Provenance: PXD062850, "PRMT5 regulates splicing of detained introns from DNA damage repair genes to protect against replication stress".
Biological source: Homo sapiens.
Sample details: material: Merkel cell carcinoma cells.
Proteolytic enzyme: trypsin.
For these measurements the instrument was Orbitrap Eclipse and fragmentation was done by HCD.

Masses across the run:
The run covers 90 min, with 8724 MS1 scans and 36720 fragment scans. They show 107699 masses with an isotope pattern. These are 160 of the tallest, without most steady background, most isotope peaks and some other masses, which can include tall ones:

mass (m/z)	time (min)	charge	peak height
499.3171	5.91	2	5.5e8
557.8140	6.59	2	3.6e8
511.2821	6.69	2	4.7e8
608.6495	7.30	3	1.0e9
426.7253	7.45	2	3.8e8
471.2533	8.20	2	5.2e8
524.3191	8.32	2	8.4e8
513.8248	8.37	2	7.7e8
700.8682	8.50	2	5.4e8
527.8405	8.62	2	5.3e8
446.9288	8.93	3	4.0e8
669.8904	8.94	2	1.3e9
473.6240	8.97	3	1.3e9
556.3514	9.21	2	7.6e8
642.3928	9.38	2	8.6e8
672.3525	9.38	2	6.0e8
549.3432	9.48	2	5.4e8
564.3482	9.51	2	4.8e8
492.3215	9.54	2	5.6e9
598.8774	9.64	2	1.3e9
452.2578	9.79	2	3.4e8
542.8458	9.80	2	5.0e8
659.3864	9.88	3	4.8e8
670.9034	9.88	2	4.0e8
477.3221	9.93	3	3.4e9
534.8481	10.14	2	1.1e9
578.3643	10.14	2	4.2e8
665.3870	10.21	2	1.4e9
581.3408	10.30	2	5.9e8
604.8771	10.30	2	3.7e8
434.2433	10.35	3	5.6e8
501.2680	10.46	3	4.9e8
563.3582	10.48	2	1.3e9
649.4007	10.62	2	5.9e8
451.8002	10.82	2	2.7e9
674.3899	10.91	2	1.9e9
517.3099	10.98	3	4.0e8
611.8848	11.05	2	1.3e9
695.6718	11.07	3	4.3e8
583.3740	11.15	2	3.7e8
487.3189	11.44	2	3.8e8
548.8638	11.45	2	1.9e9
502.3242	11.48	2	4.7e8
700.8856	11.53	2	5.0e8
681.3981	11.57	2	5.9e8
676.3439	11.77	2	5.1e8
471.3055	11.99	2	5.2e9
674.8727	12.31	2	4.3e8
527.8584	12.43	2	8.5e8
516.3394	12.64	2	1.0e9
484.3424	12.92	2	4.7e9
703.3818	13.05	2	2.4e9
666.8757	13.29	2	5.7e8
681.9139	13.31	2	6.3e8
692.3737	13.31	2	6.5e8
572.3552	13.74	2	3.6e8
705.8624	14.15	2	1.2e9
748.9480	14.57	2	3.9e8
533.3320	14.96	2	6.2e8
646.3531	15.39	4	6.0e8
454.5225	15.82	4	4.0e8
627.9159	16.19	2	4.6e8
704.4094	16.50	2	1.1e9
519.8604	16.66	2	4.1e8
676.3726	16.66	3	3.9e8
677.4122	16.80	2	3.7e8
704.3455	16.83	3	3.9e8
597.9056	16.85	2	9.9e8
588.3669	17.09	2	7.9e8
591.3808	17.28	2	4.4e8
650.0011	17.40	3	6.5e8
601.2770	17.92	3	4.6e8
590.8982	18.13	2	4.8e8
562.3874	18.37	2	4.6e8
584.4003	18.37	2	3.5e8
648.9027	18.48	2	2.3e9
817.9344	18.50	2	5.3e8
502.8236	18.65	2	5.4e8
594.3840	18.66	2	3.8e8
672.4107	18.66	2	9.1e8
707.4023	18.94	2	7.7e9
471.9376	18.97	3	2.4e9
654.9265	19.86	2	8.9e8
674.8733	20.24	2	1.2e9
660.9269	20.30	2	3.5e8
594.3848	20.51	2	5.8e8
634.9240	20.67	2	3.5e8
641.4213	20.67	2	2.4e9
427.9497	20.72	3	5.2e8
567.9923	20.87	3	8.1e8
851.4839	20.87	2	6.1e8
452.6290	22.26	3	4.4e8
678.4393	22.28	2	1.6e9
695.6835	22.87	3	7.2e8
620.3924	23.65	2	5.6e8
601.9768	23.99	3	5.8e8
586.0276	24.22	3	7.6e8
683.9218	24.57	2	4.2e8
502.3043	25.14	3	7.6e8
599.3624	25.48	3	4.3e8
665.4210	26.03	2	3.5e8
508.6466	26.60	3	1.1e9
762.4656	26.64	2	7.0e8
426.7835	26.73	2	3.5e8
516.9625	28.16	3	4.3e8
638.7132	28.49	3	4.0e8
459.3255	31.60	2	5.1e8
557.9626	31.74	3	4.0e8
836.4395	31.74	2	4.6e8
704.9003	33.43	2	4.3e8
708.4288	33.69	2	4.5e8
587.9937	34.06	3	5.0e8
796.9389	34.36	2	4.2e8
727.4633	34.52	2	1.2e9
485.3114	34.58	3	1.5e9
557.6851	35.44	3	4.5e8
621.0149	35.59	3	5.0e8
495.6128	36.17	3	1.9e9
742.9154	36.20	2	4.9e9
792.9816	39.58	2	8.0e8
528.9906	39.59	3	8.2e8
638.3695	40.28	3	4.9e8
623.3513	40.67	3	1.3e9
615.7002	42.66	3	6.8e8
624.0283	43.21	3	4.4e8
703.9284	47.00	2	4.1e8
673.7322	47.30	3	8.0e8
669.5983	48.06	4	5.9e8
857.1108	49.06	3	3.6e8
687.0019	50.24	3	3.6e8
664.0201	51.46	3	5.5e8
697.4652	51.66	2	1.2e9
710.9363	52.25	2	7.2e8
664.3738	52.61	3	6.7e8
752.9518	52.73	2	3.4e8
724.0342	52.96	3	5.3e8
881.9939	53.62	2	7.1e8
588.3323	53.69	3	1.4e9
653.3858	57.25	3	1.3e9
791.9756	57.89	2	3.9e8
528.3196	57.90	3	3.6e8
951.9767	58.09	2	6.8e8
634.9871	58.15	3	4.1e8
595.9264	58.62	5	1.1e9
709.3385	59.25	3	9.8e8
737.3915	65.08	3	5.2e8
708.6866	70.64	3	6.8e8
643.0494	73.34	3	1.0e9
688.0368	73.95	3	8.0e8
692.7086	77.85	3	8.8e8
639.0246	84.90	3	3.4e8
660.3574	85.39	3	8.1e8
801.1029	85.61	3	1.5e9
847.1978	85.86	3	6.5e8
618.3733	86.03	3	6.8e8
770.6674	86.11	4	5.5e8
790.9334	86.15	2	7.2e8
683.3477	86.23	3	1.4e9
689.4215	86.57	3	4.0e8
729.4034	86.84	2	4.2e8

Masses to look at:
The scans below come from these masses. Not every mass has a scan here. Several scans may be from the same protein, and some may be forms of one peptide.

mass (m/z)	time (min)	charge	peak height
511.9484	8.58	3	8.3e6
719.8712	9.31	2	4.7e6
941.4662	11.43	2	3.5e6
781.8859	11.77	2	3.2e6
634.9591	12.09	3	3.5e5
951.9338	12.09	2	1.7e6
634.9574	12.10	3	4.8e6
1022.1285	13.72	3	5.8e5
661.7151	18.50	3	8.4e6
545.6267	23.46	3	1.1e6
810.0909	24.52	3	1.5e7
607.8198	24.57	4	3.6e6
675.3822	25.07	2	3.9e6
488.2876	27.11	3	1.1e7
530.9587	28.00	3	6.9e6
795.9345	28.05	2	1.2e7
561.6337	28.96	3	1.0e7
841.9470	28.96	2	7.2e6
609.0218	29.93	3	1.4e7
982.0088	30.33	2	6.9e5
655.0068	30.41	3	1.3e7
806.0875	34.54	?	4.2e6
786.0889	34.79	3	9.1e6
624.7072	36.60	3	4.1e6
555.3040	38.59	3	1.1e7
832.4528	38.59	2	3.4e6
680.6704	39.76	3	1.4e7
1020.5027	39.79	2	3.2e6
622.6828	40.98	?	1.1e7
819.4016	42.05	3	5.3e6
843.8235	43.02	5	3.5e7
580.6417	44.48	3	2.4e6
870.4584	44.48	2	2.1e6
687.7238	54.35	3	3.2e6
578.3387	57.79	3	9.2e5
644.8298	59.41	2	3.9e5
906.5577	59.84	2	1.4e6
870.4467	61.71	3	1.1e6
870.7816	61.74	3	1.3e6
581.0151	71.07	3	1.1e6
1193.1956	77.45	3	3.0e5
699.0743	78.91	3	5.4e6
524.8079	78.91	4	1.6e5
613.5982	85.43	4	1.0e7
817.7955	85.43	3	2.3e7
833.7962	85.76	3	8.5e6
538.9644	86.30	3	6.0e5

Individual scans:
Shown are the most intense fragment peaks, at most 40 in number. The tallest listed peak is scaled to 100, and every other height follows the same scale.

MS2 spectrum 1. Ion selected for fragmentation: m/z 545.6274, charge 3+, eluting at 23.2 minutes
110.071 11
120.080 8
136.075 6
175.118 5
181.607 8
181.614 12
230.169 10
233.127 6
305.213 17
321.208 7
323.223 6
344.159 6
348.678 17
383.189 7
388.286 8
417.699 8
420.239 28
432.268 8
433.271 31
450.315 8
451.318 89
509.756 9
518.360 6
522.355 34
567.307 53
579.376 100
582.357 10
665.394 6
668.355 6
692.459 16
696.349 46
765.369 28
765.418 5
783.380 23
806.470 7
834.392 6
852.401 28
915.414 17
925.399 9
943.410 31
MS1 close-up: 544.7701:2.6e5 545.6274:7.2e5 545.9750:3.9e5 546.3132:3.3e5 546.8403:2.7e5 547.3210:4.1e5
Interpretation: (tmtpro)-DFESC(cam)LGAK(tmtpro)
ID confidence: near certain, 99%
Alternative assignments: none found
Source protein: Cytoplasmic aconitate hydratase (ACO1, P21399)
Marked peaks: 579.376 (y3+), 451.318 (y1+), 567.307 (b2+), 696.349 (b3+), 522.355 (y2+), 943.410 (b5+), 765.369 (b4-H2O+), 420.239 (b1+), 783.380 (b4+), 305.213 (intact tag), 915.414 (a5+), 692.459 (y4+), 925.399 (b5-H2O+), 120.080 (F immonium), 668.355 (a3+)

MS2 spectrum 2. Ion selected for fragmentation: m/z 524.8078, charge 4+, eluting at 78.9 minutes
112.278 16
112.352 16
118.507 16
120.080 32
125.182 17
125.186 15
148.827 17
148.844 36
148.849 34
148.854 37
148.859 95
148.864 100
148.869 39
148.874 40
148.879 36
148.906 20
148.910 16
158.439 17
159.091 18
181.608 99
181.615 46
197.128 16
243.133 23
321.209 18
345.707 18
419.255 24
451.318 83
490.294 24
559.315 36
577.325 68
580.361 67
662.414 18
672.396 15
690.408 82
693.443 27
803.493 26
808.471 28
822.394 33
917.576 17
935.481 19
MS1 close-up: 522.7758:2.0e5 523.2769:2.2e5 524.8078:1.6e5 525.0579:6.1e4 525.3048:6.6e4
Interpretation: (tmtpro)-NASILLEELDLEK(tmtpro) with an M+1 precursor
ID confidence: near certain, 99%
Alternative assignments: none found
Source protein: Ankyrin repeat domain-containing protein 17 (ANKRD17, O75179)
Marked peaks: 451.318 (y1+), 690.408 (b4+), 577.325 (b3+), 580.361 (y2+), 559.315 (b3-H2O+), 808.471 (y4+), 693.443 (y3+), 803.493 (b5+), 419.255 (b1+), 490.294 (b2+), 662.414 (a4+), 672.396 (b4-H2O+)

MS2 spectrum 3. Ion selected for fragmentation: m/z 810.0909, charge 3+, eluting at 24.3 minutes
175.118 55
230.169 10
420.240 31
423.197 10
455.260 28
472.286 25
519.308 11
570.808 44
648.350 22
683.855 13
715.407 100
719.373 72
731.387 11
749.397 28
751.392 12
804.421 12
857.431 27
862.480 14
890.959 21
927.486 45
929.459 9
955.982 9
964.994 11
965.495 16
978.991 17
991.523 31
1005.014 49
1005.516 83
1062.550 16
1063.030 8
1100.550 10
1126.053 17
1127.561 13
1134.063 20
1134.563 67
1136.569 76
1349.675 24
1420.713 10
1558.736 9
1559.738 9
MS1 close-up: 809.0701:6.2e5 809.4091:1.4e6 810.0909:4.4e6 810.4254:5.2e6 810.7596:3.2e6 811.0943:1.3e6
Interpretation: (tmtpro)-DVETLEAPEGRPDSGVPSLR
ID confidence: near certain, 99%
Alternative assignments: none found
Source protein: Immunity-related GTPase family Q protein (IRGQ, Q8WZA9)
Marked peaks: 715.407 (y7+), 1005.516 (y19++ isotope), 719.373 (y14++), 175.118 (y1+), 1005.014 (y19++), 927.486 (y9+), 570.808 (y11++), 991.523 (b6+), 420.240 (b1+), 749.397 (b4+), 455.260 (y4-NH3+), 857.431 (b13++), 472.286 (y4+), 1349.675 (y13-NH3+), 648.350 (b3+), 890.959 (y17++), 978.991 (b16++), 1062.550 (b7+), 862.480 (b5+), 683.855 (y13++), 751.392 (b11++), 804.421 (parent-NH3+++), 731.387 (b4-H2O+), 519.308 (b2+), 1420.713 (y14-NH3+), 929.459 (b15++)

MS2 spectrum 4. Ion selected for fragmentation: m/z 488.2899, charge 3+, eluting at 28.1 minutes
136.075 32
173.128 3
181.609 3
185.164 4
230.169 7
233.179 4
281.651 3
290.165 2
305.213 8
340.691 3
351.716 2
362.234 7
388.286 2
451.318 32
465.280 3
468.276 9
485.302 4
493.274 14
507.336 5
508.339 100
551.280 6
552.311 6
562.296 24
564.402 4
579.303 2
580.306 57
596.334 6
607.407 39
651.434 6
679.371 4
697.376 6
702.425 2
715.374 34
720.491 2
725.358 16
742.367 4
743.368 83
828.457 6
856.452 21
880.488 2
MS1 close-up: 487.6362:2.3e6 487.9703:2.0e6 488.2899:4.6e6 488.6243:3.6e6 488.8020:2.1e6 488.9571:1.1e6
Interpretation: (tmtpro)-GMSYIVGK(tmtpro)
ID confidence: near certain, 99%
Alternative assignments: none found
Source protein: 5'-nucleotidase domain-containing protein 3 (NT5DC3, Q86UY8)
Marked peaks: 508.339 (y2+), 743.368 (b4+), 580.306 (b3+), 607.407 (y3+), 715.374 (a4+), 136.075 (Y immonium), 451.318 (y1+), 562.296 (b3-H2O+), 856.452 (b5+), 725.358 (b4-H2O+), 493.274 (b2+), 305.213 (intact tag), 362.234 (b1+), 828.457 (a5+), 552.311 (a3+), 465.280 (a2+), 720.491 (y4+)

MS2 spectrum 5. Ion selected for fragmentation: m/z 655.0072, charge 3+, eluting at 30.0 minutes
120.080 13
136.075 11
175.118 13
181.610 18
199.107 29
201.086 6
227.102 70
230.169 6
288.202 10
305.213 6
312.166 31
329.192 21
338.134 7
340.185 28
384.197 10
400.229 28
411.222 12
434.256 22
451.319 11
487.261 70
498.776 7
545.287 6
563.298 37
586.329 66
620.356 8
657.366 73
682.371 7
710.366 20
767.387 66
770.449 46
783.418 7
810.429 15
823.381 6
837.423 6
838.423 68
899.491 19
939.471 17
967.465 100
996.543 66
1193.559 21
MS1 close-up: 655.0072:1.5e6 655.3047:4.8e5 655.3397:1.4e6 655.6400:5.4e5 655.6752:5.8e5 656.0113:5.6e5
Interpretation: (tmtpro)-EEFGAEPELAVSAPGR
ID confidence: near certain, 99%
Alternative assignments: none found
Source protein: Galactokinase (GALK1, P51570)
Marked peaks: 967.465 (b6+), 657.366 (y7+), 227.102 (internal EP), 487.261 (y5+), 838.423 (b5+), 586.329 (y6+), 996.543 (y10+), 767.387 (b4+), 770.449 (y8+), 563.298 (b2+), 312.166 (y3-NH3+), 199.107 (internal EP-CO), 340.185 (internal PEL), 400.229 (y4+), 434.256 (b1+), 1193.559 (b8+), 329.192 (y3+), 710.366 (b3+), 899.491 (y9+), 939.471 (a6+), 810.429 (a5+), 120.080 (F immonium), 175.118 (y1+), 411.222 (internal PELA), 682.371 (a3+), 498.776 (y10++), 201.086 (internal AE), 545.287 (b2-H2O+), 305.213 (intact tag)

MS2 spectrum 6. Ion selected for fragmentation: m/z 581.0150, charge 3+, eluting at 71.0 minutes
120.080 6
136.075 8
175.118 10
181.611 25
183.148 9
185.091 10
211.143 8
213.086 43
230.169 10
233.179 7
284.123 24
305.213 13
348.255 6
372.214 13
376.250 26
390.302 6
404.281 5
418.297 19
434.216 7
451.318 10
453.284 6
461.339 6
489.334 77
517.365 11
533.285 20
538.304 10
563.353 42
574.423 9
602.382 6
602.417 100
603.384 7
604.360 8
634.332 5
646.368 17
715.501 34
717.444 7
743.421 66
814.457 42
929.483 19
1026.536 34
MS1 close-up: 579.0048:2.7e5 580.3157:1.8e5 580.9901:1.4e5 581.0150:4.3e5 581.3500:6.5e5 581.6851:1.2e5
Interpretation: (tmtpro)-ALLLPDAPLVC(cam)VR
ID confidence: near certain, 99%
Alternative assignments: none found
Source protein: Immunity-related GTPase family Q protein (IRGQ, Q8WZA9)
Marked peaks: 602.417 (b3+), 489.334 (b2+), 743.421 (y6+), 213.086 (internal PD), 814.457 (y7+), 715.501 (b4+), 1026.536 (y9+), 376.250 (b1+), 284.123 (internal PDA), 533.285 (y4+), 929.483 (y8+), 646.368 (y5+), 305.213 (intact tag), 372.214 (y6++), 185.091 (internal PD-CO), 175.118 (y1+), 574.423 (a3+), 183.148 (internal LP-CO), 211.143 (internal LP), 434.216 (y3+), 461.339 (a2+), 348.255 (a1+)

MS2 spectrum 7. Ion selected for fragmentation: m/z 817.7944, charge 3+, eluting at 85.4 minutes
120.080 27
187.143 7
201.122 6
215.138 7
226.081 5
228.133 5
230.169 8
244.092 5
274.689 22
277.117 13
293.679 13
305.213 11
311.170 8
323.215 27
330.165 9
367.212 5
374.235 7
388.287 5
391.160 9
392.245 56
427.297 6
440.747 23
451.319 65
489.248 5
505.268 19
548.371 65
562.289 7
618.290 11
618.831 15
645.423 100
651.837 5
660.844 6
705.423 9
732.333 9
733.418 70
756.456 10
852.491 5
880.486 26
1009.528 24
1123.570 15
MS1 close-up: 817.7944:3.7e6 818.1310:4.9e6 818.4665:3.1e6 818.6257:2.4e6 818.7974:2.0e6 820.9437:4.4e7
Interpretation: (tmtpro)-SPPFFENLTLDLQPPK(tmtpro)
ID confidence: near certain, 99%
Alternative assignments: none found
Source protein: Cytoplasmic aconitate hydratase (ACO1, P21399)
Marked peaks: 645.423 (y3+), 733.418 (b4+), 451.319 (y1+), 548.371 (y2+), 392.245 (b1+), 120.080 (F immonium), 323.215 (y3++), 880.486 (b5+), 1009.528 (b6+), 274.689 (y2++), 1123.570 (b7+), 277.117 (internal FE), 305.213 (intact tag), 618.290 (internal PPFFE), 756.456 (y4-NH3+), 705.423 (a4+), 391.160 (internal FEN), 732.333 (internal PPFFEN), 330.165 (internal TLD), 187.143 (internal LT-CO), 215.138 (internal LT), 244.092 (internal EN), 228.133 (internal NL), 489.248 (internal PPFF), 226.081 (internal EN-H2O), 852.491 (a5+)

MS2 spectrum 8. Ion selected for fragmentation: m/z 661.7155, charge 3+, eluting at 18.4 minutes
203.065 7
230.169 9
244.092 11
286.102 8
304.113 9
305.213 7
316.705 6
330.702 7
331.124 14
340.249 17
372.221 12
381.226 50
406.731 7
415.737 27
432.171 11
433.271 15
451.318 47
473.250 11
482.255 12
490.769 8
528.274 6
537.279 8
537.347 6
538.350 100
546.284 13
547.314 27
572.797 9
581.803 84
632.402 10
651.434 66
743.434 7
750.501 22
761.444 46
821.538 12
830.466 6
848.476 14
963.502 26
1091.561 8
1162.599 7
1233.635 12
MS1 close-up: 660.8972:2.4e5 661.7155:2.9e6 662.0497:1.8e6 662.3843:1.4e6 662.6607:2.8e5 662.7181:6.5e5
Interpretation: (tmtpro)-QGGITSDQAAVISK(tmtpro)
ID confidence: near certain, 99%
Alternative assignments: none found
Source protein: COMM domain-containing protein 1 (COMMD1, Q8N668)
Marked peaks: 538.350 (y2+), 651.434 (y3+), 451.318 (y1+), 761.444 (b5+), 547.314 (b3+), 963.502 (b7+), 750.501 (y4+), 433.271 (b1+), 331.124 (internal SDQ), 848.476 (b6+), 821.538 (y5+), 1233.635 (b10+), 432.171 (internal TSDQ), 244.092 (internal DQ), 304.113 (internal TSD), 286.102 (internal TSD-H2O), 1091.561 (b8+), 1162.599 (b9+), 743.434 (b5-H2O+), 305.213 (intact tag), 203.065 (internal SD), 830.466 (b6-H2O+)

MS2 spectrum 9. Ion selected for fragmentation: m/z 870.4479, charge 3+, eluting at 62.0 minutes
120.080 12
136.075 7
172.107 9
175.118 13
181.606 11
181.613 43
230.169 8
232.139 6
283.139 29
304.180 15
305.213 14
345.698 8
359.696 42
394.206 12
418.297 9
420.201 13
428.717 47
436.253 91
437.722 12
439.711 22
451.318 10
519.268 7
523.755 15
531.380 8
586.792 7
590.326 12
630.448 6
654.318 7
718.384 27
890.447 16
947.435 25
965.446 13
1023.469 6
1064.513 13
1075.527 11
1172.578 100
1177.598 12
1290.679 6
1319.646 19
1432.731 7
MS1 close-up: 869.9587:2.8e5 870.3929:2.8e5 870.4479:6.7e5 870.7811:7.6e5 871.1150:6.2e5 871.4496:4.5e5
Interpretation: (tmtpro)-MPGQC(cam)SVLLFPGQGSQVVGMGR
ID confidence: near certain, 99%
Alternative assignments: none found
Source protein: Malonyl-CoA-acyl carrier protein transacylase, mitochondrial (MCAT, Q8IVS2)
Marked peaks: 1172.578 (y12+), 436.253 (b1+), 283.139 (internal PGQ), 718.384 (b4+), 947.435 (b6-H2O+), 1319.646 (y13+), 890.447 (y9+), 305.213 (intact tag), 420.201 (y4+), 965.446 (b6+), 1064.513 (b7+), 175.118 (y1+), 1177.598 (b8+), 590.326 (b3+), 120.080 (F immonium), 1075.527 (y11+), 586.792 (y12++), 519.268 (y5+), 1432.731 (y14+), 232.139 (y2+), 1290.679 (b9+)

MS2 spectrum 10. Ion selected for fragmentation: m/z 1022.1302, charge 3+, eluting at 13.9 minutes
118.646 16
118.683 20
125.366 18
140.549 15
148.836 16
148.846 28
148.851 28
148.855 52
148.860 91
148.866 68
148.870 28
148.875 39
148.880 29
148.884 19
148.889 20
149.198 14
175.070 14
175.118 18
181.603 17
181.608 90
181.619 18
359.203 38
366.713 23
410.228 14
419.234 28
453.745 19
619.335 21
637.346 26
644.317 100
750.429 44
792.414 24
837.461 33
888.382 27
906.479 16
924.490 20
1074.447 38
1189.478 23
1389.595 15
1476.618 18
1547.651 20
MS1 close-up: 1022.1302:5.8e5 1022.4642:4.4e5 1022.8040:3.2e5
Interpretation: (tmtpro)-ASSSLSSSSSSSSAASSLDADEDGPMPSR
ID confidence: very likely, 90%
Alternative assignments: none found
Source protein: BRD4-interacting chromatin-remodeling complex-associated protein (BICRA, Q9NZM4)
Marked peaks: 644.317 (y6+), 750.429 (b5+), 1074.447 (y10+), 359.203 (y3+), 837.461 (b6+), 888.382 (y8+), 637.346 (b4+), 1189.478 (y11+), 619.335 (b4-H2O+), 924.490 (b7+), 1547.651 (y15+), 1476.618 (y14+), 175.118 (y1+), 906.479 (b7-H2O+), 1389.595 (y13+)

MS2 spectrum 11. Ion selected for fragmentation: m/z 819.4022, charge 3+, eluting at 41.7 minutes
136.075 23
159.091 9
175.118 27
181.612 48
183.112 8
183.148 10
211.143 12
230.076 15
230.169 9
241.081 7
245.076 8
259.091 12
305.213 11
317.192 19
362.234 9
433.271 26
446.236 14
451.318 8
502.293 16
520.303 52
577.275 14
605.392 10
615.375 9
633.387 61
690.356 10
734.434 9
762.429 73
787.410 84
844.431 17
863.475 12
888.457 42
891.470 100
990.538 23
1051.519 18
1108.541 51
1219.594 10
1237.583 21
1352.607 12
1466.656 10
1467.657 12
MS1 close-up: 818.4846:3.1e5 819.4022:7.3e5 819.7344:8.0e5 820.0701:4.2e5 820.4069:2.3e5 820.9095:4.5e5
Interpretation: (tmtpro)-GASLEEVNDEGYTPLMEAAR
ID confidence: near certain, 99%
Alternative assignments: none found
Source protein: Ankyrin repeat domain-containing protein 17 (ANKRD17, O75179)
Marked peaks: 891.470 (b6+), 787.410 (y7+), 762.429 (b5+), 633.387 (b4+), 520.303 (b3+), 1108.541 (y10+), 888.457 (y8+), 175.118 (y1+), 433.271 (b2+), 990.538 (b7+), 136.075 (Y immonium), 1237.583 (y11+), 317.192 (y3+), 1051.519 (y9+), 502.293 (b3-H2O+), 230.076 (internal ND), 446.236 (y4+), 577.275 (y5+), 1467.657 (y13+ isotope), 1352.607 (y12+), 259.091 (internal EE), 211.143 (internal PL), 863.475 (a6+), 305.213 (intact tag), 1466.656 (y13+), 183.148 (internal PL-CO), 605.392 (a4+), 690.356 (y6+), 734.434 (a5+), 615.375 (b4-H2O+), 362.234 (b1+), 245.076 (internal DE), 241.081 (internal EE-H2O)

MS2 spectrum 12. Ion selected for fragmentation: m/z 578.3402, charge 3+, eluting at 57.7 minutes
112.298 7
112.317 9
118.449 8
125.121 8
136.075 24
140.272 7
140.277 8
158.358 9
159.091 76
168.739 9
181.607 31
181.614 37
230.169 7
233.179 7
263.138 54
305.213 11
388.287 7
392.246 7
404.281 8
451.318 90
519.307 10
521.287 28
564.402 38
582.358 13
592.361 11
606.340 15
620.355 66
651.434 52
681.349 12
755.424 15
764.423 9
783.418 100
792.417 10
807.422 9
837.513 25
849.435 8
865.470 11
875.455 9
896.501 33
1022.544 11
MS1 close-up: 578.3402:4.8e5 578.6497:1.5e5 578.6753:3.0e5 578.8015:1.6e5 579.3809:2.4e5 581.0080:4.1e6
Interpretation: (tmtpro)-SEVYIWSLK(tmtpro)
ID confidence: near certain, 99%
Alternative assignments: none found
Source protein: DENN domain-containing protein 3 (DENND3, A2RUS2)
Marked peaks: 783.418 (b4+), 451.318 (y1+), 159.091 (W immonium), 620.355 (b3+), 263.138 (internal VY), 651.434 (y3+), 564.402 (y2+), 896.501 (b5+), 521.287 (b2+), 837.513 (y4+), 136.075 (Y immonium), 755.424 (a4+), 305.213 (intact tag), 592.361 (a3+), 392.246 (b1+)

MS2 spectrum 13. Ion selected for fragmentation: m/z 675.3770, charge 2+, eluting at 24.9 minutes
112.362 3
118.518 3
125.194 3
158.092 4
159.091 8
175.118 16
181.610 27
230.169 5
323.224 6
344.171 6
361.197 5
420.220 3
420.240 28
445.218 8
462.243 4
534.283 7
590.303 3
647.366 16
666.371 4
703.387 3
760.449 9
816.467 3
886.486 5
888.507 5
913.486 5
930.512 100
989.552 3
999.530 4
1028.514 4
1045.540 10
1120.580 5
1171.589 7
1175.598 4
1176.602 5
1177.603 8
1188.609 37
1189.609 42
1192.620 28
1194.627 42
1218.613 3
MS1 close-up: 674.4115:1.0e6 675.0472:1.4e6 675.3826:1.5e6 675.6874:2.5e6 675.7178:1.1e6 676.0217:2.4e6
Interpretation: (tmtpro)-N(deam)NIIQTWR
ID confidence: near certain, 99%
Alternative assignments: none found
Source protein: Glycine--tRNA ligase (GARS1, P41250)
Marked peaks: 930.512 (y7+), 420.240 (b1+), 647.366 (b3+), 175.118 (y1+), 760.449 (b4+), 159.091 (W immonium), 445.218 (y3-NH3+), 534.283 (b2+), 344.171 (y2-NH3+), 361.197 (y2+), 888.507 (b5+), 913.486 (y7-NH3+), 158.092 (y1-NH3+), 666.371 (parent-H2O++), 462.243 (y3+), 703.387 (y5+), 590.303 (y4+), 816.467 (y6+), 989.552 (b6+)

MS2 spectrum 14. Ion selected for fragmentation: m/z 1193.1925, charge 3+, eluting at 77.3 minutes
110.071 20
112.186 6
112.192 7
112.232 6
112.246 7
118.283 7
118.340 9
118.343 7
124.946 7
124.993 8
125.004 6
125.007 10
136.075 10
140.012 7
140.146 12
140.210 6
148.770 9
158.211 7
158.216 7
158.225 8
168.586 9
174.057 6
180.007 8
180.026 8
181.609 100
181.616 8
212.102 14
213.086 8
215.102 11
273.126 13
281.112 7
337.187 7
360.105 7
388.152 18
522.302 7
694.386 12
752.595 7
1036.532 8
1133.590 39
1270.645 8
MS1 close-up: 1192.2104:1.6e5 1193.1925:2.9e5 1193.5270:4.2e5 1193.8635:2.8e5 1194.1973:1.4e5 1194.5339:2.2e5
Interpretation: (ac)-MVDYSVWDHIEVSDDEDETHPNIDTASLFR
ID confidence: very likely, 90%
Alternative assignments: none found
Source protein: Hsp90 co-chaperone Cdc37 (CDC37, Q16543)
Marked peaks: 1133.590 (y10+), 110.071 (H immonium), 388.152 (b3+), 273.126 (b2+), 694.386 (y6+), 136.075 (Y immonium), 1270.645 (y11+), 1036.532 (y9+), 522.302 (y4+), 360.105 (internal DDE), 174.057 (b1+)

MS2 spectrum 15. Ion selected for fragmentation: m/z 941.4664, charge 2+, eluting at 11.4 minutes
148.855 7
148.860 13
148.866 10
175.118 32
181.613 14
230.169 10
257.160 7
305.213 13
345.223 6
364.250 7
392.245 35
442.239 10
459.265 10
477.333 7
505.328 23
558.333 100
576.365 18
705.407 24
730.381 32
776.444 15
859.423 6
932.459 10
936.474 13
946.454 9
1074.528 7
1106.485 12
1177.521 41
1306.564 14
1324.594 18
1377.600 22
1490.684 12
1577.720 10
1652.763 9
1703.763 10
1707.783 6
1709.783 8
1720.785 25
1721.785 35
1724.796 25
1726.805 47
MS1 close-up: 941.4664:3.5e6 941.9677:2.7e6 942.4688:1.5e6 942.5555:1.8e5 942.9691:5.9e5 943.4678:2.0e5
Interpretation: (tmtpro)-SLAEAC(cam)SEGDVNAVR
ID confidence: near certain, 99%
Alternative assignments: none found
Source protein: Ankyrin repeat domain-containing protein 17 (ANKRD17, O75179)
Marked peaks: 558.333 (y5+), 1177.521 (y11+), 392.245 (b1+), 730.381 (y7+), 175.118 (y1+), 705.407 (b4+), 505.328 (b2+), 1377.600 (y13+), 576.365 (b3+), 1324.594 (b10+), 776.444 (b5+), 1306.564 (y12+), 305.213 (intact tag), 936.474 (b6+), 1490.684 (y14+), 1106.485 (y10+), 459.265 (y4+), 442.239 (y4-NH3+), 932.459 (parent-H2O++), 946.454 (y9+), 477.333 (a2+), 364.250 (a1+), 257.160 (y2-NH3+), 345.223 (y3+), 859.423 (y8+)

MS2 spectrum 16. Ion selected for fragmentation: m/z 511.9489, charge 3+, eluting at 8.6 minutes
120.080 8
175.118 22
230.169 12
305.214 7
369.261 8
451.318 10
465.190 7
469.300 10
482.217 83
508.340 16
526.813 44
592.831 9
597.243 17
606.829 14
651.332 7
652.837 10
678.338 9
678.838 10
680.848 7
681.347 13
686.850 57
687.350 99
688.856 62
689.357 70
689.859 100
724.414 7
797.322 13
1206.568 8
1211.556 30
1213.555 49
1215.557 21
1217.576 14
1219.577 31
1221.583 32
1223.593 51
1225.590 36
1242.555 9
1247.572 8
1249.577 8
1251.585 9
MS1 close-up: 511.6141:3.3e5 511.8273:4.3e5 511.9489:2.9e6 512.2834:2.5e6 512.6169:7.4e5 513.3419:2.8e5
Interpretation: (tmtpro)-K(tmtpro)AEDC(cam)FR
ID confidence: near certain, 99%
Alternative assignments: none found
Source protein: Xaa-Arg dipeptidase (PM20D2, Q8IYS1)
Marked peaks: 482.217 (y3+), 526.813 (b4++), 175.118 (y1+), 597.243 (y4+), 606.829 (b5++), 797.322 (y6+), 469.300 (b3++), 120.080 (F immonium), 369.261 (b1++), 305.214 (intact tag), 465.190 (y3-NH3+)

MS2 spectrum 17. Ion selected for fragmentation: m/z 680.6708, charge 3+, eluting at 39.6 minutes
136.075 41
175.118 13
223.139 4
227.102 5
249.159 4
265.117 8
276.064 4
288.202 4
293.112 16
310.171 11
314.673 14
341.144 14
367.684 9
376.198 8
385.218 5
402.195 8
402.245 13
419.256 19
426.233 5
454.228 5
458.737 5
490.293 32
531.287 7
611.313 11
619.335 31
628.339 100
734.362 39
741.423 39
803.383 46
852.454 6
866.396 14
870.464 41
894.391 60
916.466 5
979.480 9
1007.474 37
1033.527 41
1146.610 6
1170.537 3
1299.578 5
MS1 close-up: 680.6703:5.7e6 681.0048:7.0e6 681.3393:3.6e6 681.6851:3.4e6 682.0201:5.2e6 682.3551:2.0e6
Interpretation: (tmtpro)-NAEDC(cam)LYELPENIR
ID confidence: near certain, 99%
Alternative assignments: none found
Source protein: Splicing factor C9orf78 (C9orf78, Q9NZ63)
Marked peaks: 628.339 (y5+), 894.391 (b5+), 136.075 (Y immonium), 1033.527 (y8+), 870.464 (y7+), 734.362 (b4+), 741.423 (y6+), 1007.474 (b6+), 490.293 (b2+), 619.335 (b3+), 419.256 (b1+), 293.112 (internal YE), 341.144 (internal PEN), 314.673 (y5++), 866.396 (a5+), 175.118 (y1+), 402.245 (y3+), 611.313 (y5-NH3+), 979.480 (a6+), 265.117 (internal YE-CO), 531.287 (y4+), 852.454 (y7-H2O+), 1146.610 (y9+), 454.228 (internal LPEN), 227.102 (internal PE), 385.218 (y3-NH3+), 1299.578 (b8+), 288.202 (y2+), 276.064 (internal DC(cam)), 1170.537 (b7+)

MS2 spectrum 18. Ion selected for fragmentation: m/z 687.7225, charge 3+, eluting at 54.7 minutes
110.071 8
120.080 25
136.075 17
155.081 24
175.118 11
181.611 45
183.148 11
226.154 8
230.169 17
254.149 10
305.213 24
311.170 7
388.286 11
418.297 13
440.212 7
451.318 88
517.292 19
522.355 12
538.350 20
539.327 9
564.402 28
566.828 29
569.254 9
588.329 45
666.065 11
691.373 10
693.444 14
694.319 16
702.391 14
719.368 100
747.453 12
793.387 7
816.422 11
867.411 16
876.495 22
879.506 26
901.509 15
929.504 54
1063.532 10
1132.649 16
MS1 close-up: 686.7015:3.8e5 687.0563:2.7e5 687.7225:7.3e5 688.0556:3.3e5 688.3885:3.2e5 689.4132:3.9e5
Interpretation: (tmtpro)-PDAMPLPGVGEELK(tmtpro)
ID confidence: near certain, 99%
Alternative assignments: none found
Source protein: S-adenosylhomocysteine hydrolase-like protein 1 (AHCYL1, O43865)
Marked peaks: 719.368 (b4+), 451.318 (y1+), 929.504 (b6+), 588.329 (b3+), 566.828 (y8++), 564.402 (y2+), 879.506 (y5+), 305.213 (intact tag), 155.081 (internal PG), 517.292 (b2+), 1132.649 (y8+), 901.509 (a6+), 693.444 (y3+), 816.422 (b5+), 254.149 (internal PGV), 691.373 (a4+), 569.254 (internal PGVGEE), 440.212 (internal PGVGE), 311.170 (internal PGVG)

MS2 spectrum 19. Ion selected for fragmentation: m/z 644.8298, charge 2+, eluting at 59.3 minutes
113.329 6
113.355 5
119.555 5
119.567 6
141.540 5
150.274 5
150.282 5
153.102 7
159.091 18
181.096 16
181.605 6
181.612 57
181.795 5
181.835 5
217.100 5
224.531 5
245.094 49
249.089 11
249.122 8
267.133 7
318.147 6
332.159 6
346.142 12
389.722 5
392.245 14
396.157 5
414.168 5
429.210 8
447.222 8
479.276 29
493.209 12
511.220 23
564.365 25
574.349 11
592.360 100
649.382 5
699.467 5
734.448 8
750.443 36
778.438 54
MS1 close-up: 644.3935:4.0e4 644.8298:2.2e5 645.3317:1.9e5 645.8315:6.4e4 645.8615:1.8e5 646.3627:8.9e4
Interpretation: (tmtpro)-SSLWPM(ox)TF
ID confidence: near certain, 99%
Alternative assignments: none found
Source protein: NADH dehydrogenase [ubiquinone] iron-sulfur protein 7, mitochondrial (NDUFS7, O75251)
Marked peaks: 592.360 (b3+), 778.438 (b4+), 245.094 (internal PM(ox)), 750.443 (a4+), 479.276 (b2+), 564.365 (a3+), 511.220 (y4+), 159.091 (W immonium), 392.245 (b1+), 346.142 (internal PM(ox)T), 493.209 (y4-H2O+), 574.349 (b3-H2O+), 249.089 (internal M(ox)T), 447.222 (y4-CH4SO+), 249.122 (y2-H2O+), 267.133 (y2+), 414.168 (y3+), 217.100 (internal PM(ox)-CO), 396.157 (y3-H2O+)

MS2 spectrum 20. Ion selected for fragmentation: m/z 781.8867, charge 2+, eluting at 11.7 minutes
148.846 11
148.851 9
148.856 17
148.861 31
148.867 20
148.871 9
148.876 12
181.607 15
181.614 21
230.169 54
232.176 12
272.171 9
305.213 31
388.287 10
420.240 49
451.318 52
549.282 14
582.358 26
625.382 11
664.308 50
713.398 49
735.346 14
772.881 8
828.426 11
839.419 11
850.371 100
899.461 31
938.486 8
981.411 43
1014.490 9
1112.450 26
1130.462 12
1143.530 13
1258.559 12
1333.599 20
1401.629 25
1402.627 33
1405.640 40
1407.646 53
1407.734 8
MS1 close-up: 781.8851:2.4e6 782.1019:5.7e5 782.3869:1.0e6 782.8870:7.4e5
Interpretation: (tmtpro)-DEDADMMK(tmtpro)
ID confidence: near certain, 99%
Alternative assignments: none found
Source protein: Splicing factor C9orf78 (C9orf78, Q9NZ63)
Marked peaks: 850.371 (b5+), 451.318 (y1+), 664.308 (b3+), 713.398 (y3+), 420.240 (b1+), 981.411 (b6+), 899.461 (y5+), 305.213 (intact tag), 582.358 (y2+), 1112.450 (b7+), 735.346 (b4+), 549.282 (b2+), 1143.530 (y7+), 828.426 (y4+), 1014.490 (y6+), 772.881 (parent-H2O++)

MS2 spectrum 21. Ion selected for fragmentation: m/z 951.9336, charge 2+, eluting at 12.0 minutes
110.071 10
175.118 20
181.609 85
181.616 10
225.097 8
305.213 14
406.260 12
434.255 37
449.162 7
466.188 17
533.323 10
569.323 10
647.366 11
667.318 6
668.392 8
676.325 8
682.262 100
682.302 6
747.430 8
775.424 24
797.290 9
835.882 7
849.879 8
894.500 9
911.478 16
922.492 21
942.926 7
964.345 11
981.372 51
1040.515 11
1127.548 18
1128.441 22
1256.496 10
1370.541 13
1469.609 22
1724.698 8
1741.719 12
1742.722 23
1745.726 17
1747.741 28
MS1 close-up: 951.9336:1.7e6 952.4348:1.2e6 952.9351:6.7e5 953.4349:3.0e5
Interpretation: (tmtpro)-EVNQFPSDSEC(cam)MR
ID confidence: near certain, 99%
Alternative assignments: none found
Source protein: Ankyrin repeat domain-containing protein 17 (ANKRD17, O75179)
Marked peaks: 682.262 (y5+), 981.372 (y8+), 434.255 (b1+), 775.424 (b4+), 1469.609 (y12+), 1128.441 (y9+), 922.492 (b5+), 175.118 (y1+), 466.188 (y3+), 305.213 (intact tag), 1370.541 (y11+), 406.260 (a1+), 964.345 (y8-NH3+), 647.366 (b3+), 533.323 (b2+), 1256.496 (y10+), 797.290 (y6+), 894.500 (a5+), 747.430 (a4+), 942.926 (parent-H2O++), 449.162 (y3-NH3+)

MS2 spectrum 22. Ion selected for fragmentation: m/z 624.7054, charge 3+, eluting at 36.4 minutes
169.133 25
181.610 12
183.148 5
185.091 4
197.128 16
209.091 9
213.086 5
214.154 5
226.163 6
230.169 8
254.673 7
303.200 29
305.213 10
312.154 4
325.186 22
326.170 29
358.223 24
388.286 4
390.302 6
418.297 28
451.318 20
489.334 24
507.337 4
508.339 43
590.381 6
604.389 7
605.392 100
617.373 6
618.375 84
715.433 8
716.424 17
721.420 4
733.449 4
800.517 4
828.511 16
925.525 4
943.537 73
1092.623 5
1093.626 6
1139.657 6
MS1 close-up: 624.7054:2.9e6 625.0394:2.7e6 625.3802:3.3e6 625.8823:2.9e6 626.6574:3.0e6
Interpretation: (tmtpro)-LAEPLDPVQPGK(tmtpro)
ID confidence: near certain, 99%
Alternative assignments: none found
Source protein: Cytoplasmic aconitate hydratase (ACO1, P21399)
Marked peaks: 605.392 (y3+), 618.375 (b3+), 943.537 (b6+), 508.339 (y2+), 326.170 (internal PLD), 303.200 (y3++), 418.297 (b1+), 169.133 (internal PV-CO), 489.334 (b2+), 325.186 (internal PVQ), 451.318 (y1+), 716.424 (y4-NH3+), 197.128 (internal PV), 828.511 (b5+), 305.213 (intact tag), 715.433 (b4+), 254.673 (y2++), 590.381 (a3+), 390.302 (a1+), 1139.657 (b8+), 226.163 (y1++), 213.086 (internal DP), 185.091 (internal DP-CO), 312.154 (internal DPV), 733.449 (y4+), 925.525 (b6-H2O+), 800.517 (a5+)

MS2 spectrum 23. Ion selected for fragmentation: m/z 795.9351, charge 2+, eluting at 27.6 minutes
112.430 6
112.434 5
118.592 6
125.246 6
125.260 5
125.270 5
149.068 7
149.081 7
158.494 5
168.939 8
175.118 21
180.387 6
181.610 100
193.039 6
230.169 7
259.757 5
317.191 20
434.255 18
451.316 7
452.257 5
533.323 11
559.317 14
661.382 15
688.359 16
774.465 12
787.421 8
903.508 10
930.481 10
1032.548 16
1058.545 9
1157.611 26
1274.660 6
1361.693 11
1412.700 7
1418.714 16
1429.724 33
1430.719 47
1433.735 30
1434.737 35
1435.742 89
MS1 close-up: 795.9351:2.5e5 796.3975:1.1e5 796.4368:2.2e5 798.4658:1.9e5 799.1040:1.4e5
Interpretation: (tmtpro)-EVQLEELEAAR
ID confidence: near certain, 99%
Alternative assignments: none found
Source protein: Galactokinase (GALK1, P51570)
Marked peaks: 1157.611 (y10+), 175.118 (y1+), 317.191 (y3+), 434.255 (b1+), 1032.548 (b6+), 688.359 (y6+), 661.382 (b3+), 559.317 (y5+), 774.465 (b4+), 533.323 (b2+), 930.481 (y8+), 903.508 (b5+), 1058.545 (y9+), 787.421 (parent-NH3++)

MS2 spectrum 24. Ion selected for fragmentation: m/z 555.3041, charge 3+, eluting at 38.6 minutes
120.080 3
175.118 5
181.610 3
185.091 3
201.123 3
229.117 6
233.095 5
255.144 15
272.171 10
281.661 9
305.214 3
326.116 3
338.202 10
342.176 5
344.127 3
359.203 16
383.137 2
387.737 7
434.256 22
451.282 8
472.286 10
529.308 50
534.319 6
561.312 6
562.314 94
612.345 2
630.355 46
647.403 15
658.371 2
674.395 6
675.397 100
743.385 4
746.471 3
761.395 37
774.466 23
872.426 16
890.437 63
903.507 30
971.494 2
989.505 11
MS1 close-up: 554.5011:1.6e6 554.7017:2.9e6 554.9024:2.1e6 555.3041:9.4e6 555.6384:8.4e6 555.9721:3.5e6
Interpretation: (tmtpro)-EQLVEMTGLSPR
ID confidence: near certain, 99%
Alternative assignments: none found
Source protein: Insulin gene enhancer protein ISL-1 (ISL1, P61371) (or a close relative)
Marked peaks: 675.397 (b3+), 562.314 (b2+), 890.437 (y8+), 529.308 (y5+), 630.355 (y6+), 761.395 (y7+), 903.507 (b5+), 774.466 (b4+), 434.256 (b1+), 872.426 (y8-H2O+), 359.203 (y3+), 647.403 (a3+), 255.144 (y2-NH3+), 989.505 (y9+), 472.286 (y4+), 272.171 (y2+), 229.117 (internal VE), 534.319 (a2+), 175.118 (y1+), 233.095 (internal MT), 342.176 (y3-NH3+), 743.385 (y7-H2O+), 305.214 (intact tag), 201.123 (internal LS), 746.471 (a4+), 185.091 (internal SP), 658.371 (b3-NH3+), 971.494 (y9-H2O+), 612.345 (y6-H2O+)

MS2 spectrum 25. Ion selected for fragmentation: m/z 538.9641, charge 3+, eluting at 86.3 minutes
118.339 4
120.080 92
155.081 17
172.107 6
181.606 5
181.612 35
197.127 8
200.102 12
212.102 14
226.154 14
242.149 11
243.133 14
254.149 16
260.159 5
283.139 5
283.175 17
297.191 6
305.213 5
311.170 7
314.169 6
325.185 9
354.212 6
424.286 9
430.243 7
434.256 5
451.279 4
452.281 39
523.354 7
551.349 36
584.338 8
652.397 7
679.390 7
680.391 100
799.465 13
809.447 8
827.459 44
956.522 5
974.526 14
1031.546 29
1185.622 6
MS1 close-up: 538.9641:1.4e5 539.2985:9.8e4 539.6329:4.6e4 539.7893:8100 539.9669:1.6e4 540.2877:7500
Interpretation: (tmtpro)-FVEFFGPGVAQL
ID confidence: near certain, 99%
Alternative assignments: none found
Source protein: Cytoplasmic aconitate hydratase (ACO1, P21399)
Marked peaks: 680.391 (b3+), 120.080 (F immonium), 827.459 (b4+), 452.281 (b1+), 551.349 (b2+), 1031.546 (b6+), 155.081 (internal GP), 254.149 (internal PGV), 212.102 (internal GPG), 974.526 (b5+), 243.133 (y2-NH3+), 799.465 (a4+), 200.102 (internal AQ), 242.149 (y2-H2O+), 424.286 (a1+), 325.185 (internal PGVA), 584.338 (y6+), 809.447 (b4-H2O+), 311.170 (internal GPGV), 652.397 (a3+), 523.354 (a2+), 172.107 (internal AQ-CO), 1185.622 (b8+), 314.169 (y3-NH3+), 305.213 (intact tag), 956.522 (b5-H2O+), 260.159 (y2+)

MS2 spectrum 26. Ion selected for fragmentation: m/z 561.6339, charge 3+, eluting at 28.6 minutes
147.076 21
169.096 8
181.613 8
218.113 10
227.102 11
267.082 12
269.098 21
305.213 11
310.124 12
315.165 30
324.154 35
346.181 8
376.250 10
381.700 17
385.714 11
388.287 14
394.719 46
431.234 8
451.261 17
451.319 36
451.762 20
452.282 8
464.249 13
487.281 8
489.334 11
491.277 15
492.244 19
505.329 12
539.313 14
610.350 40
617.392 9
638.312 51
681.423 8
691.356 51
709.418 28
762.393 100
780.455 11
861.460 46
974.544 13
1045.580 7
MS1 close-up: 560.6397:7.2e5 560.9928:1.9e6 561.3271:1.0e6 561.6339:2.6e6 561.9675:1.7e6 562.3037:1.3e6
Interpretation: (tmtpro)-ADAEAVLAPPEPAQ
ID confidence: near certain, 99%
Alternative assignments: none found
Source protein: Immunity-related GTPase family Q protein (IRGQ, Q8WZA9)
Marked peaks: 762.393 (b5+), 691.356 (b4+), 638.312 (y6+), 861.460 (b6+), 324.154 (internal PPE), 315.165 (y3+), 147.076 (y1+), 492.244 (internal PPEPA), 491.277 (b2+), 974.544 (b7+), 227.102 (internal PE), 305.213 (intact tag), 376.250 (b1+), 218.113 (y2+), 169.096 (internal AP), 1045.580 (b8+)

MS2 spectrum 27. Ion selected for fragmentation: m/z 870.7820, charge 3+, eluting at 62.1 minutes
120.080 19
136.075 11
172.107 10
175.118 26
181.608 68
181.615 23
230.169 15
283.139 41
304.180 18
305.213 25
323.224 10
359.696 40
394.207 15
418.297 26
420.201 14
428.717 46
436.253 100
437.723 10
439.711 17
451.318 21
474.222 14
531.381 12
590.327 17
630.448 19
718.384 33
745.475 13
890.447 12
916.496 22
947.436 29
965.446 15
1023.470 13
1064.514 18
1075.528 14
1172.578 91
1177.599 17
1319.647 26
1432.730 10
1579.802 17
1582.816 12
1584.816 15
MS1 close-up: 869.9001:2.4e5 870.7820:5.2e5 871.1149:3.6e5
Interpretation: (tmtpro)-MPGQC(cam)SVLLFPGQGSQVVGMGR with an M+1 precursor
ID confidence: near certain, 99%
Alternative assignments: none found
Source protein: Malonyl-CoA-acyl carrier protein transacylase, mitochondrial (MCAT, Q8IVS2)
Marked peaks: 436.253 (b1+), 1172.578 (y12+), 283.139 (internal PGQ), 718.384 (b4+), 947.436 (b6-H2O+), 175.118 (y1+), 1319.647 (y13+), 305.213 (intact tag), 120.080 (F immonium), 1064.514 (b7+), 590.327 (b3+), 1177.599 (b8+), 965.446 (b6+), 420.201 (y4+), 1075.528 (y11+), 890.447 (y9+), 1432.730 (y14+)

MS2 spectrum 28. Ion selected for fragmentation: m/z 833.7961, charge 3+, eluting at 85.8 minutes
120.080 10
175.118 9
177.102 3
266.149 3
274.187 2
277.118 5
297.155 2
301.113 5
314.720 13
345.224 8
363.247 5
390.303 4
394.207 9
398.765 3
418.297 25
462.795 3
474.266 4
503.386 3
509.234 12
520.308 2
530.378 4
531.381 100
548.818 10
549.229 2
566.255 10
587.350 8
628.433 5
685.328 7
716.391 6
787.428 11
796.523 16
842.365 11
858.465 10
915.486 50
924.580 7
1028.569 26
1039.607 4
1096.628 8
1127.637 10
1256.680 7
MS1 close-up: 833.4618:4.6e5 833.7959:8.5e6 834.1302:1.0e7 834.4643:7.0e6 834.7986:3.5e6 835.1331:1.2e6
Interpretation: (tmtpro)-LLPPAQDGFEVLGAAELEAVR
ID confidence: near certain, 99%
Alternative assignments: none found
Source protein: Immunity-related GTPase family Q protein (IRGQ, Q8WZA9)
Marked peaks: 531.381 (b2+), 915.486 (y9+), 1028.569 (y10+), 418.297 (b1+), 796.523 (b5+), 509.234 (internal PPAQD), 787.428 (y7+), 566.255 (internal PPAQDG), 1127.637 (y11+), 858.465 (y8+), 120.080 (F immonium), 175.118 (y1+), 394.207 (internal PPAQ), 345.224 (y3+), 587.350 (y5+), 1096.628 (b8+), 924.580 (b6+), 1256.680 (y12+), 716.391 (y6+), 628.433 (b3+), 277.118 (internal FE), 301.113 (internal QDG), 474.266 (y4+), 390.303 (a1+), 1039.607 (b7+), 503.386 (a2+), 266.149 (internal PPA), 274.187 (y2+), 297.155 (internal PAQ)

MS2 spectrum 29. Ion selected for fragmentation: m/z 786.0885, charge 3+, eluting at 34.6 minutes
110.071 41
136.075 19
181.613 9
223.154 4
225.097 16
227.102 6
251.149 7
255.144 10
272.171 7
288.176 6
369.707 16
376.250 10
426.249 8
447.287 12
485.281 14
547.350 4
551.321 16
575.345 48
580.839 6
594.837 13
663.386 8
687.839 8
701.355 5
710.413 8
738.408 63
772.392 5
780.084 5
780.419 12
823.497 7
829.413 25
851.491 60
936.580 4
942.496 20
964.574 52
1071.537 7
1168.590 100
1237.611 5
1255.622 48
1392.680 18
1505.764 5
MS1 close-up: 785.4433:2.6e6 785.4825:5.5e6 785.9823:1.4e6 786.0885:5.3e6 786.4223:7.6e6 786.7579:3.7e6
Interpretation: (tmtpro)-AAQYLLHSPELGASEAAAPR
ID confidence: near certain, 99%
Alternative assignments: none found
Source protein: Transcription factor ATOH1 (ATOH1, Q92858)
Marked peaks: 1168.590 (y12+), 738.408 (b4+), 851.491 (b5+), 964.574 (b6+), 1255.622 (y13+), 575.345 (b3+), 110.071 (H immonium), 829.413 (y9+), 942.496 (y10+), 136.075 (Y immonium), 1392.680 (y14+), 225.097 (internal HS), 551.321 (b7++), 485.281 (y5+), 594.837 (b8++), 447.287 (b2+), 780.419 (parent-NH3+++), 376.250 (b1+), 255.144 (y2-NH3+), 710.413 (a4+), 687.839 (y14-H2O++), 1071.537 (y11+), 823.497 (a5+), 272.171 (y2+), 251.149 (internal LH), 227.102 (internal PE), 1505.764 (y15+), 772.392 (y8+), 701.355 (y7+), 1237.611 (y13-H2O+), 780.084 (parent-H2O+++), 936.580 (a6+), 223.154 (internal LH-CO), 547.350 (a3+)

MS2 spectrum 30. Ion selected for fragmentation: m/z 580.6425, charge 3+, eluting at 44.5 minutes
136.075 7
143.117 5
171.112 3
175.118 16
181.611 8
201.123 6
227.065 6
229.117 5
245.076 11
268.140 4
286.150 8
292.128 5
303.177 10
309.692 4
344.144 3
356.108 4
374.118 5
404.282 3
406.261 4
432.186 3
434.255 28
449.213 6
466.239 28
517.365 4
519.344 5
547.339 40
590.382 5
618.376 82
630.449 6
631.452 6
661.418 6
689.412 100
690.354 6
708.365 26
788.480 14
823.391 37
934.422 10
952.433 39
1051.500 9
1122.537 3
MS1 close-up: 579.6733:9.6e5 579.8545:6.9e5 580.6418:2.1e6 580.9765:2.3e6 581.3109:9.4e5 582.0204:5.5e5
Interpretation: (tmtpro)-ELAAVEDELYQR
ID confidence: near certain, 99%
Alternative assignments: none found
Source protein: BRD4-interacting chromatin-remodeling complex-associated protein (BICRA, Q9NZM4)
Marked peaks: 689.412 (b4+), 618.376 (b3+), 547.339 (b2+), 952.433 (y7+), 823.391 (y6+), 434.255 (b1+), 466.239 (y3+), 708.365 (y5+), 175.118 (y1+), 788.480 (b5+), 245.076 (internal ED), 934.422 (y7-H2O+), 303.177 (y2+), 1051.500 (y8+), 286.150 (y2-NH3+), 136.075 (Y immonium), 661.418 (a4+), 201.123 (internal VE-CO), 449.213 (y3-NH3+), 690.354 (y5-H2O+), 227.065 (internal ED-H2O), 143.117 (internal AV-CO), 374.118 (internal EDE), 229.117 (internal VE), 590.382 (a3+), 292.128 (internal YQ), 519.344 (a2+), 406.261 (a1+), 356.108 (internal EDE-H2O), 171.112 (internal AV), 344.144 (internal VED), 1122.537 (y9+)

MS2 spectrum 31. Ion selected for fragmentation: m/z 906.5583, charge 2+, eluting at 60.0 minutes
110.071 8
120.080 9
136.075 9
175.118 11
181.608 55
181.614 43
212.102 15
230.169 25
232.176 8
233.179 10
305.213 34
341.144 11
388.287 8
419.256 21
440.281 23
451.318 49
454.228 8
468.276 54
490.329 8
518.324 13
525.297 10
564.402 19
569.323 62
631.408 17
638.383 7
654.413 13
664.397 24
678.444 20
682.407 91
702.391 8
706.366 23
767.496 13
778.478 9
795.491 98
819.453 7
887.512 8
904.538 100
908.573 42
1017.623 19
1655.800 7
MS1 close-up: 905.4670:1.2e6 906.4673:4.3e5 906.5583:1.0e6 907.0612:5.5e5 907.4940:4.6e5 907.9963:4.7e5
Interpretation: (tmtpro)-YTIIIPENLK(tmtpro)
ID confidence: near certain, 99%
Alternative assignments: none found
Source protein: Cytoplasmic aconitate hydratase (ACO1, P21399)
Marked peaks: 904.538 (y5+), 795.491 (b4+), 682.407 (b3+), 569.323 (b2+), 468.276 (b1+), 451.318 (y1+), 908.573 (b5+), 305.213 (intact tag), 664.397 (b3-H2O+), 440.281 (a1+), 678.444 (y3+), 1017.623 (y6+), 564.402 (y2+), 767.496 (a4+), 654.413 (a3+), 341.144 (internal PEN), 136.075 (Y immonium), 454.228 (internal IPEN), 887.512 (y5-NH3+)

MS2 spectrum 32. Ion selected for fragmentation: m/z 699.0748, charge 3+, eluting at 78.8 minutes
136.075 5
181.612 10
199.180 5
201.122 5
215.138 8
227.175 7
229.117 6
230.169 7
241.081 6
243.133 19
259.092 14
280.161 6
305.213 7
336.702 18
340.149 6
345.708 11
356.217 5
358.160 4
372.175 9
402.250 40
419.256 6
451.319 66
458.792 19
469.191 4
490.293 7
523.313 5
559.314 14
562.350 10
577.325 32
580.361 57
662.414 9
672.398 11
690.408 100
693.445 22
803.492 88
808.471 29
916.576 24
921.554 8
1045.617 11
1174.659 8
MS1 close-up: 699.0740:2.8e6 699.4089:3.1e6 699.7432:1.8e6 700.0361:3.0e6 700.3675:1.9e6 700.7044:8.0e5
Interpretation: (tmtpro)-NASILLEELDLEK(tmtpro)
ID confidence: near certain, 99%
Alternative assignments: none found
Source protein: Ankyrin repeat domain-containing protein 17 (ANKRD17, O75179)
Marked peaks: 690.408 (b4+), 803.492 (b5+), 451.319 (y1+), 580.361 (y2+), 577.325 (b3+), 808.471 (y4+), 916.576 (b6+), 693.445 (y3+), 243.133 (internal LE), 559.314 (b3-H2O+), 259.092 (internal EE), 672.398 (b4-H2O+), 1045.617 (b7+), 562.350 (y2-H2O+), 662.414 (a4+), 372.175 (internal LEE), 921.554 (y5+), 1174.659 (b8+), 215.138 (internal LE-CO), 490.293 (b2+), 305.213 (intact tag), 227.175 (internal IL), 241.081 (internal EE-H2O), 229.117 (internal LD), 419.256 (b1+), 340.149 (internal ELD-H2O), 356.217 (internal LLE), 199.180 (internal IL-CO), 201.122 (internal SI), 358.160 (internal ELD)

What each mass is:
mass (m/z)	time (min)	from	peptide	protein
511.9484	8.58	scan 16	(tmtpro)-K(tmtpro)AEDC(cam)FR	PM20D2
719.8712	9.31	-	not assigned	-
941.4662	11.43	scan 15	(tmtpro)-SLAEAC(cam)SEGDVNAVR	ANKRD17
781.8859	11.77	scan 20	(tmtpro)-DEDADMMK(tmtpro)	C9orf78
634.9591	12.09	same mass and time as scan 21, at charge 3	(tmtpro)-EVNQFPSDSEC(cam)MR	ANKRD17
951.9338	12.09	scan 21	(tmtpro)-EVNQFPSDSEC(cam)MR	ANKRD17
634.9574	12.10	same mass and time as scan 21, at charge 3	(tmtpro)-EVNQFPSDSEC(cam)MR	ANKRD17
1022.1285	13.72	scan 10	(tmtpro)-ASSSLSSSSSSSSAASSLDADEDGPMPSR	BICRA
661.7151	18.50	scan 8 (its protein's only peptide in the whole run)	(tmtpro)-QGGITSDQAAVISK(tmtpro)	COMMD1 (rests on one peptide)
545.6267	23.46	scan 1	(tmtpro)-DFESC(cam)LGAK(tmtpro)	ACO1
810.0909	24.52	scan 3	(tmtpro)-DVETLEAPEGRPDSGVPSLR	IRGQ
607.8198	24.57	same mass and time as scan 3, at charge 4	(tmtpro)-DVETLEAPEGRPDSGVPSLR	IRGQ
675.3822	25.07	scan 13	(tmtpro)-N(deam)NIIQTWR	GARS1
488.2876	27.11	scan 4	(tmtpro)-GMSYIVGK(tmtpro)	NT5DC3
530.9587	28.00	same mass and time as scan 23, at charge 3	(tmtpro)-EVQLEELEAAR	GALK1
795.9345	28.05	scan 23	(tmtpro)-EVQLEELEAAR	GALK1
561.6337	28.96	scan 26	(tmtpro)-ADAEAVLAPPEPAQ	IRGQ
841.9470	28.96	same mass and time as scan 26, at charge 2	(tmtpro)-ADAEAVLAPPEPAQ	IRGQ
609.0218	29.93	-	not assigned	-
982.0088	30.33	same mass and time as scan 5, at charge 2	(tmtpro)-EEFGAEPELAVSAPGR	GALK1
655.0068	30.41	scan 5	(tmtpro)-EEFGAEPELAVSAPGR	GALK1
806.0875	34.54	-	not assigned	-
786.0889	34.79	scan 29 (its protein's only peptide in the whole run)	(tmtpro)-AAQYLLHSPELGASEAAAPR	ATOH1 (rests on one peptide)
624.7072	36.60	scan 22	(tmtpro)-LAEPLDPVQPGK(tmtpro)	ACO1
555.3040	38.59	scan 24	(tmtpro)-EQLVEMTGLSPR	ISL1 (or a close relative)
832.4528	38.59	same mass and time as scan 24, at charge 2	(tmtpro)-EQLVEMTGLSPR	ISL1 (or a close relative)
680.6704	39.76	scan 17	(tmtpro)-NAEDC(cam)LYELPENIR	C9orf78
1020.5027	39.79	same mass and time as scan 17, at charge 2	(tmtpro)-NAEDC(cam)LYELPENIR	C9orf78
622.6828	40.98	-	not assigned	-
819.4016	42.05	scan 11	(tmtpro)-GASLEEVNDEGYTPLMEAAR	ANKRD17
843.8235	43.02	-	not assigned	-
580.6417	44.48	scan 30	(tmtpro)-ELAAVEDELYQR	BICRA
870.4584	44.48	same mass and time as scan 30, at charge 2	(tmtpro)-ELAAVEDELYQR	BICRA
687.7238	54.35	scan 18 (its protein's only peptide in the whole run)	(tmtpro)-PDAMPLPGVGEELK(tmtpro)	AHCYL1 (rests on one peptide)
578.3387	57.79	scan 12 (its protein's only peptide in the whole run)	(tmtpro)-SEVYIWSLK(tmtpro)	DENND3 (rests on one peptide)
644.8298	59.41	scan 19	(tmtpro)-SSLWPM(ox)TF	NDUFS7
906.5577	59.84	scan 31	(tmtpro)-YTIIIPENLK(tmtpro)	ACO1
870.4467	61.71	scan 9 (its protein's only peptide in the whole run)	(tmtpro)-MPGQC(cam)SVLLFPGQGSQVVGMGR	MCAT (rests on one peptide)
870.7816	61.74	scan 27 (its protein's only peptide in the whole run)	(tmtpro)-MPGQC(cam)SVLLFPGQGSQVVGMGR with an M+1 precursor	MCAT (rests on one peptide)
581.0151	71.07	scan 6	(tmtpro)-ALLLPDAPLVC(cam)VR	IRGQ
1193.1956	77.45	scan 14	(ac)-MVDYSVWDHIEVSDDEDETHPNIDTASLFR	CDC37
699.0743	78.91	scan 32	(tmtpro)-NASILLEELDLEK(tmtpro)	ANKRD17
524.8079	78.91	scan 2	(tmtpro)-NASILLEELDLEK(tmtpro) with an M+1 precursor	ANKRD17
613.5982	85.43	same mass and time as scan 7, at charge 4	(tmtpro)-SPPFFENLTLDLQPPK(tmtpro)	ACO1
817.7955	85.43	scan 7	(tmtpro)-SPPFFENLTLDLQPPK(tmtpro)	ACO1
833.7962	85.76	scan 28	(tmtpro)-LLPPAQDGFEVLGAAELEAVR	IRGQ
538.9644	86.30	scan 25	(tmtpro)-FVEFFGPGVAQL	ACO1

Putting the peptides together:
- Scans 1, 7, 22, 25 and 31: 5 peptides of Cytoplasmic aconitate hydratase (ACO1, P21399). These scans cover residues 8-19, 277-288, 388-396, 645-660 and 835-844 of its 889 residues.
- Scans 2, 11, 15, 21 and 32: 4 peptides of Ankyrin repeat domain-containing protein 17 (ANKRD17, O75179). These scans cover residues 237-251, 490-509, 1408-1420 and 1455-1467 of its 2603 residues.
- Scans 3, 6, 26 and 28: 4 peptides of Immunity-related GTPase family Q protein (IRGQ, Q8WZA9). These scans cover residues 31-50, 178-198, 318-330 and 610-623 of its 623 residues.
- Scans 5 and 23: 2 peptides of Galactokinase (GALK1, P51570). These scans cover residues 22-37 and 257-267 of its 392 residues.
- Scans 10 and 30: 2 peptides of BRD4-interacting chromatin-remodeling complex-associated protein (BICRA, Q9NZM4). These scans cover residues 1264-1292 and 1431-1442 of its 1560 residues.
- Scans 17 and 20: 2 peptides of Splicing factor C9orf78 (C9orf78, Q9NZ63). These scans cover residues 110-117 and 141-154 of its 289 residues.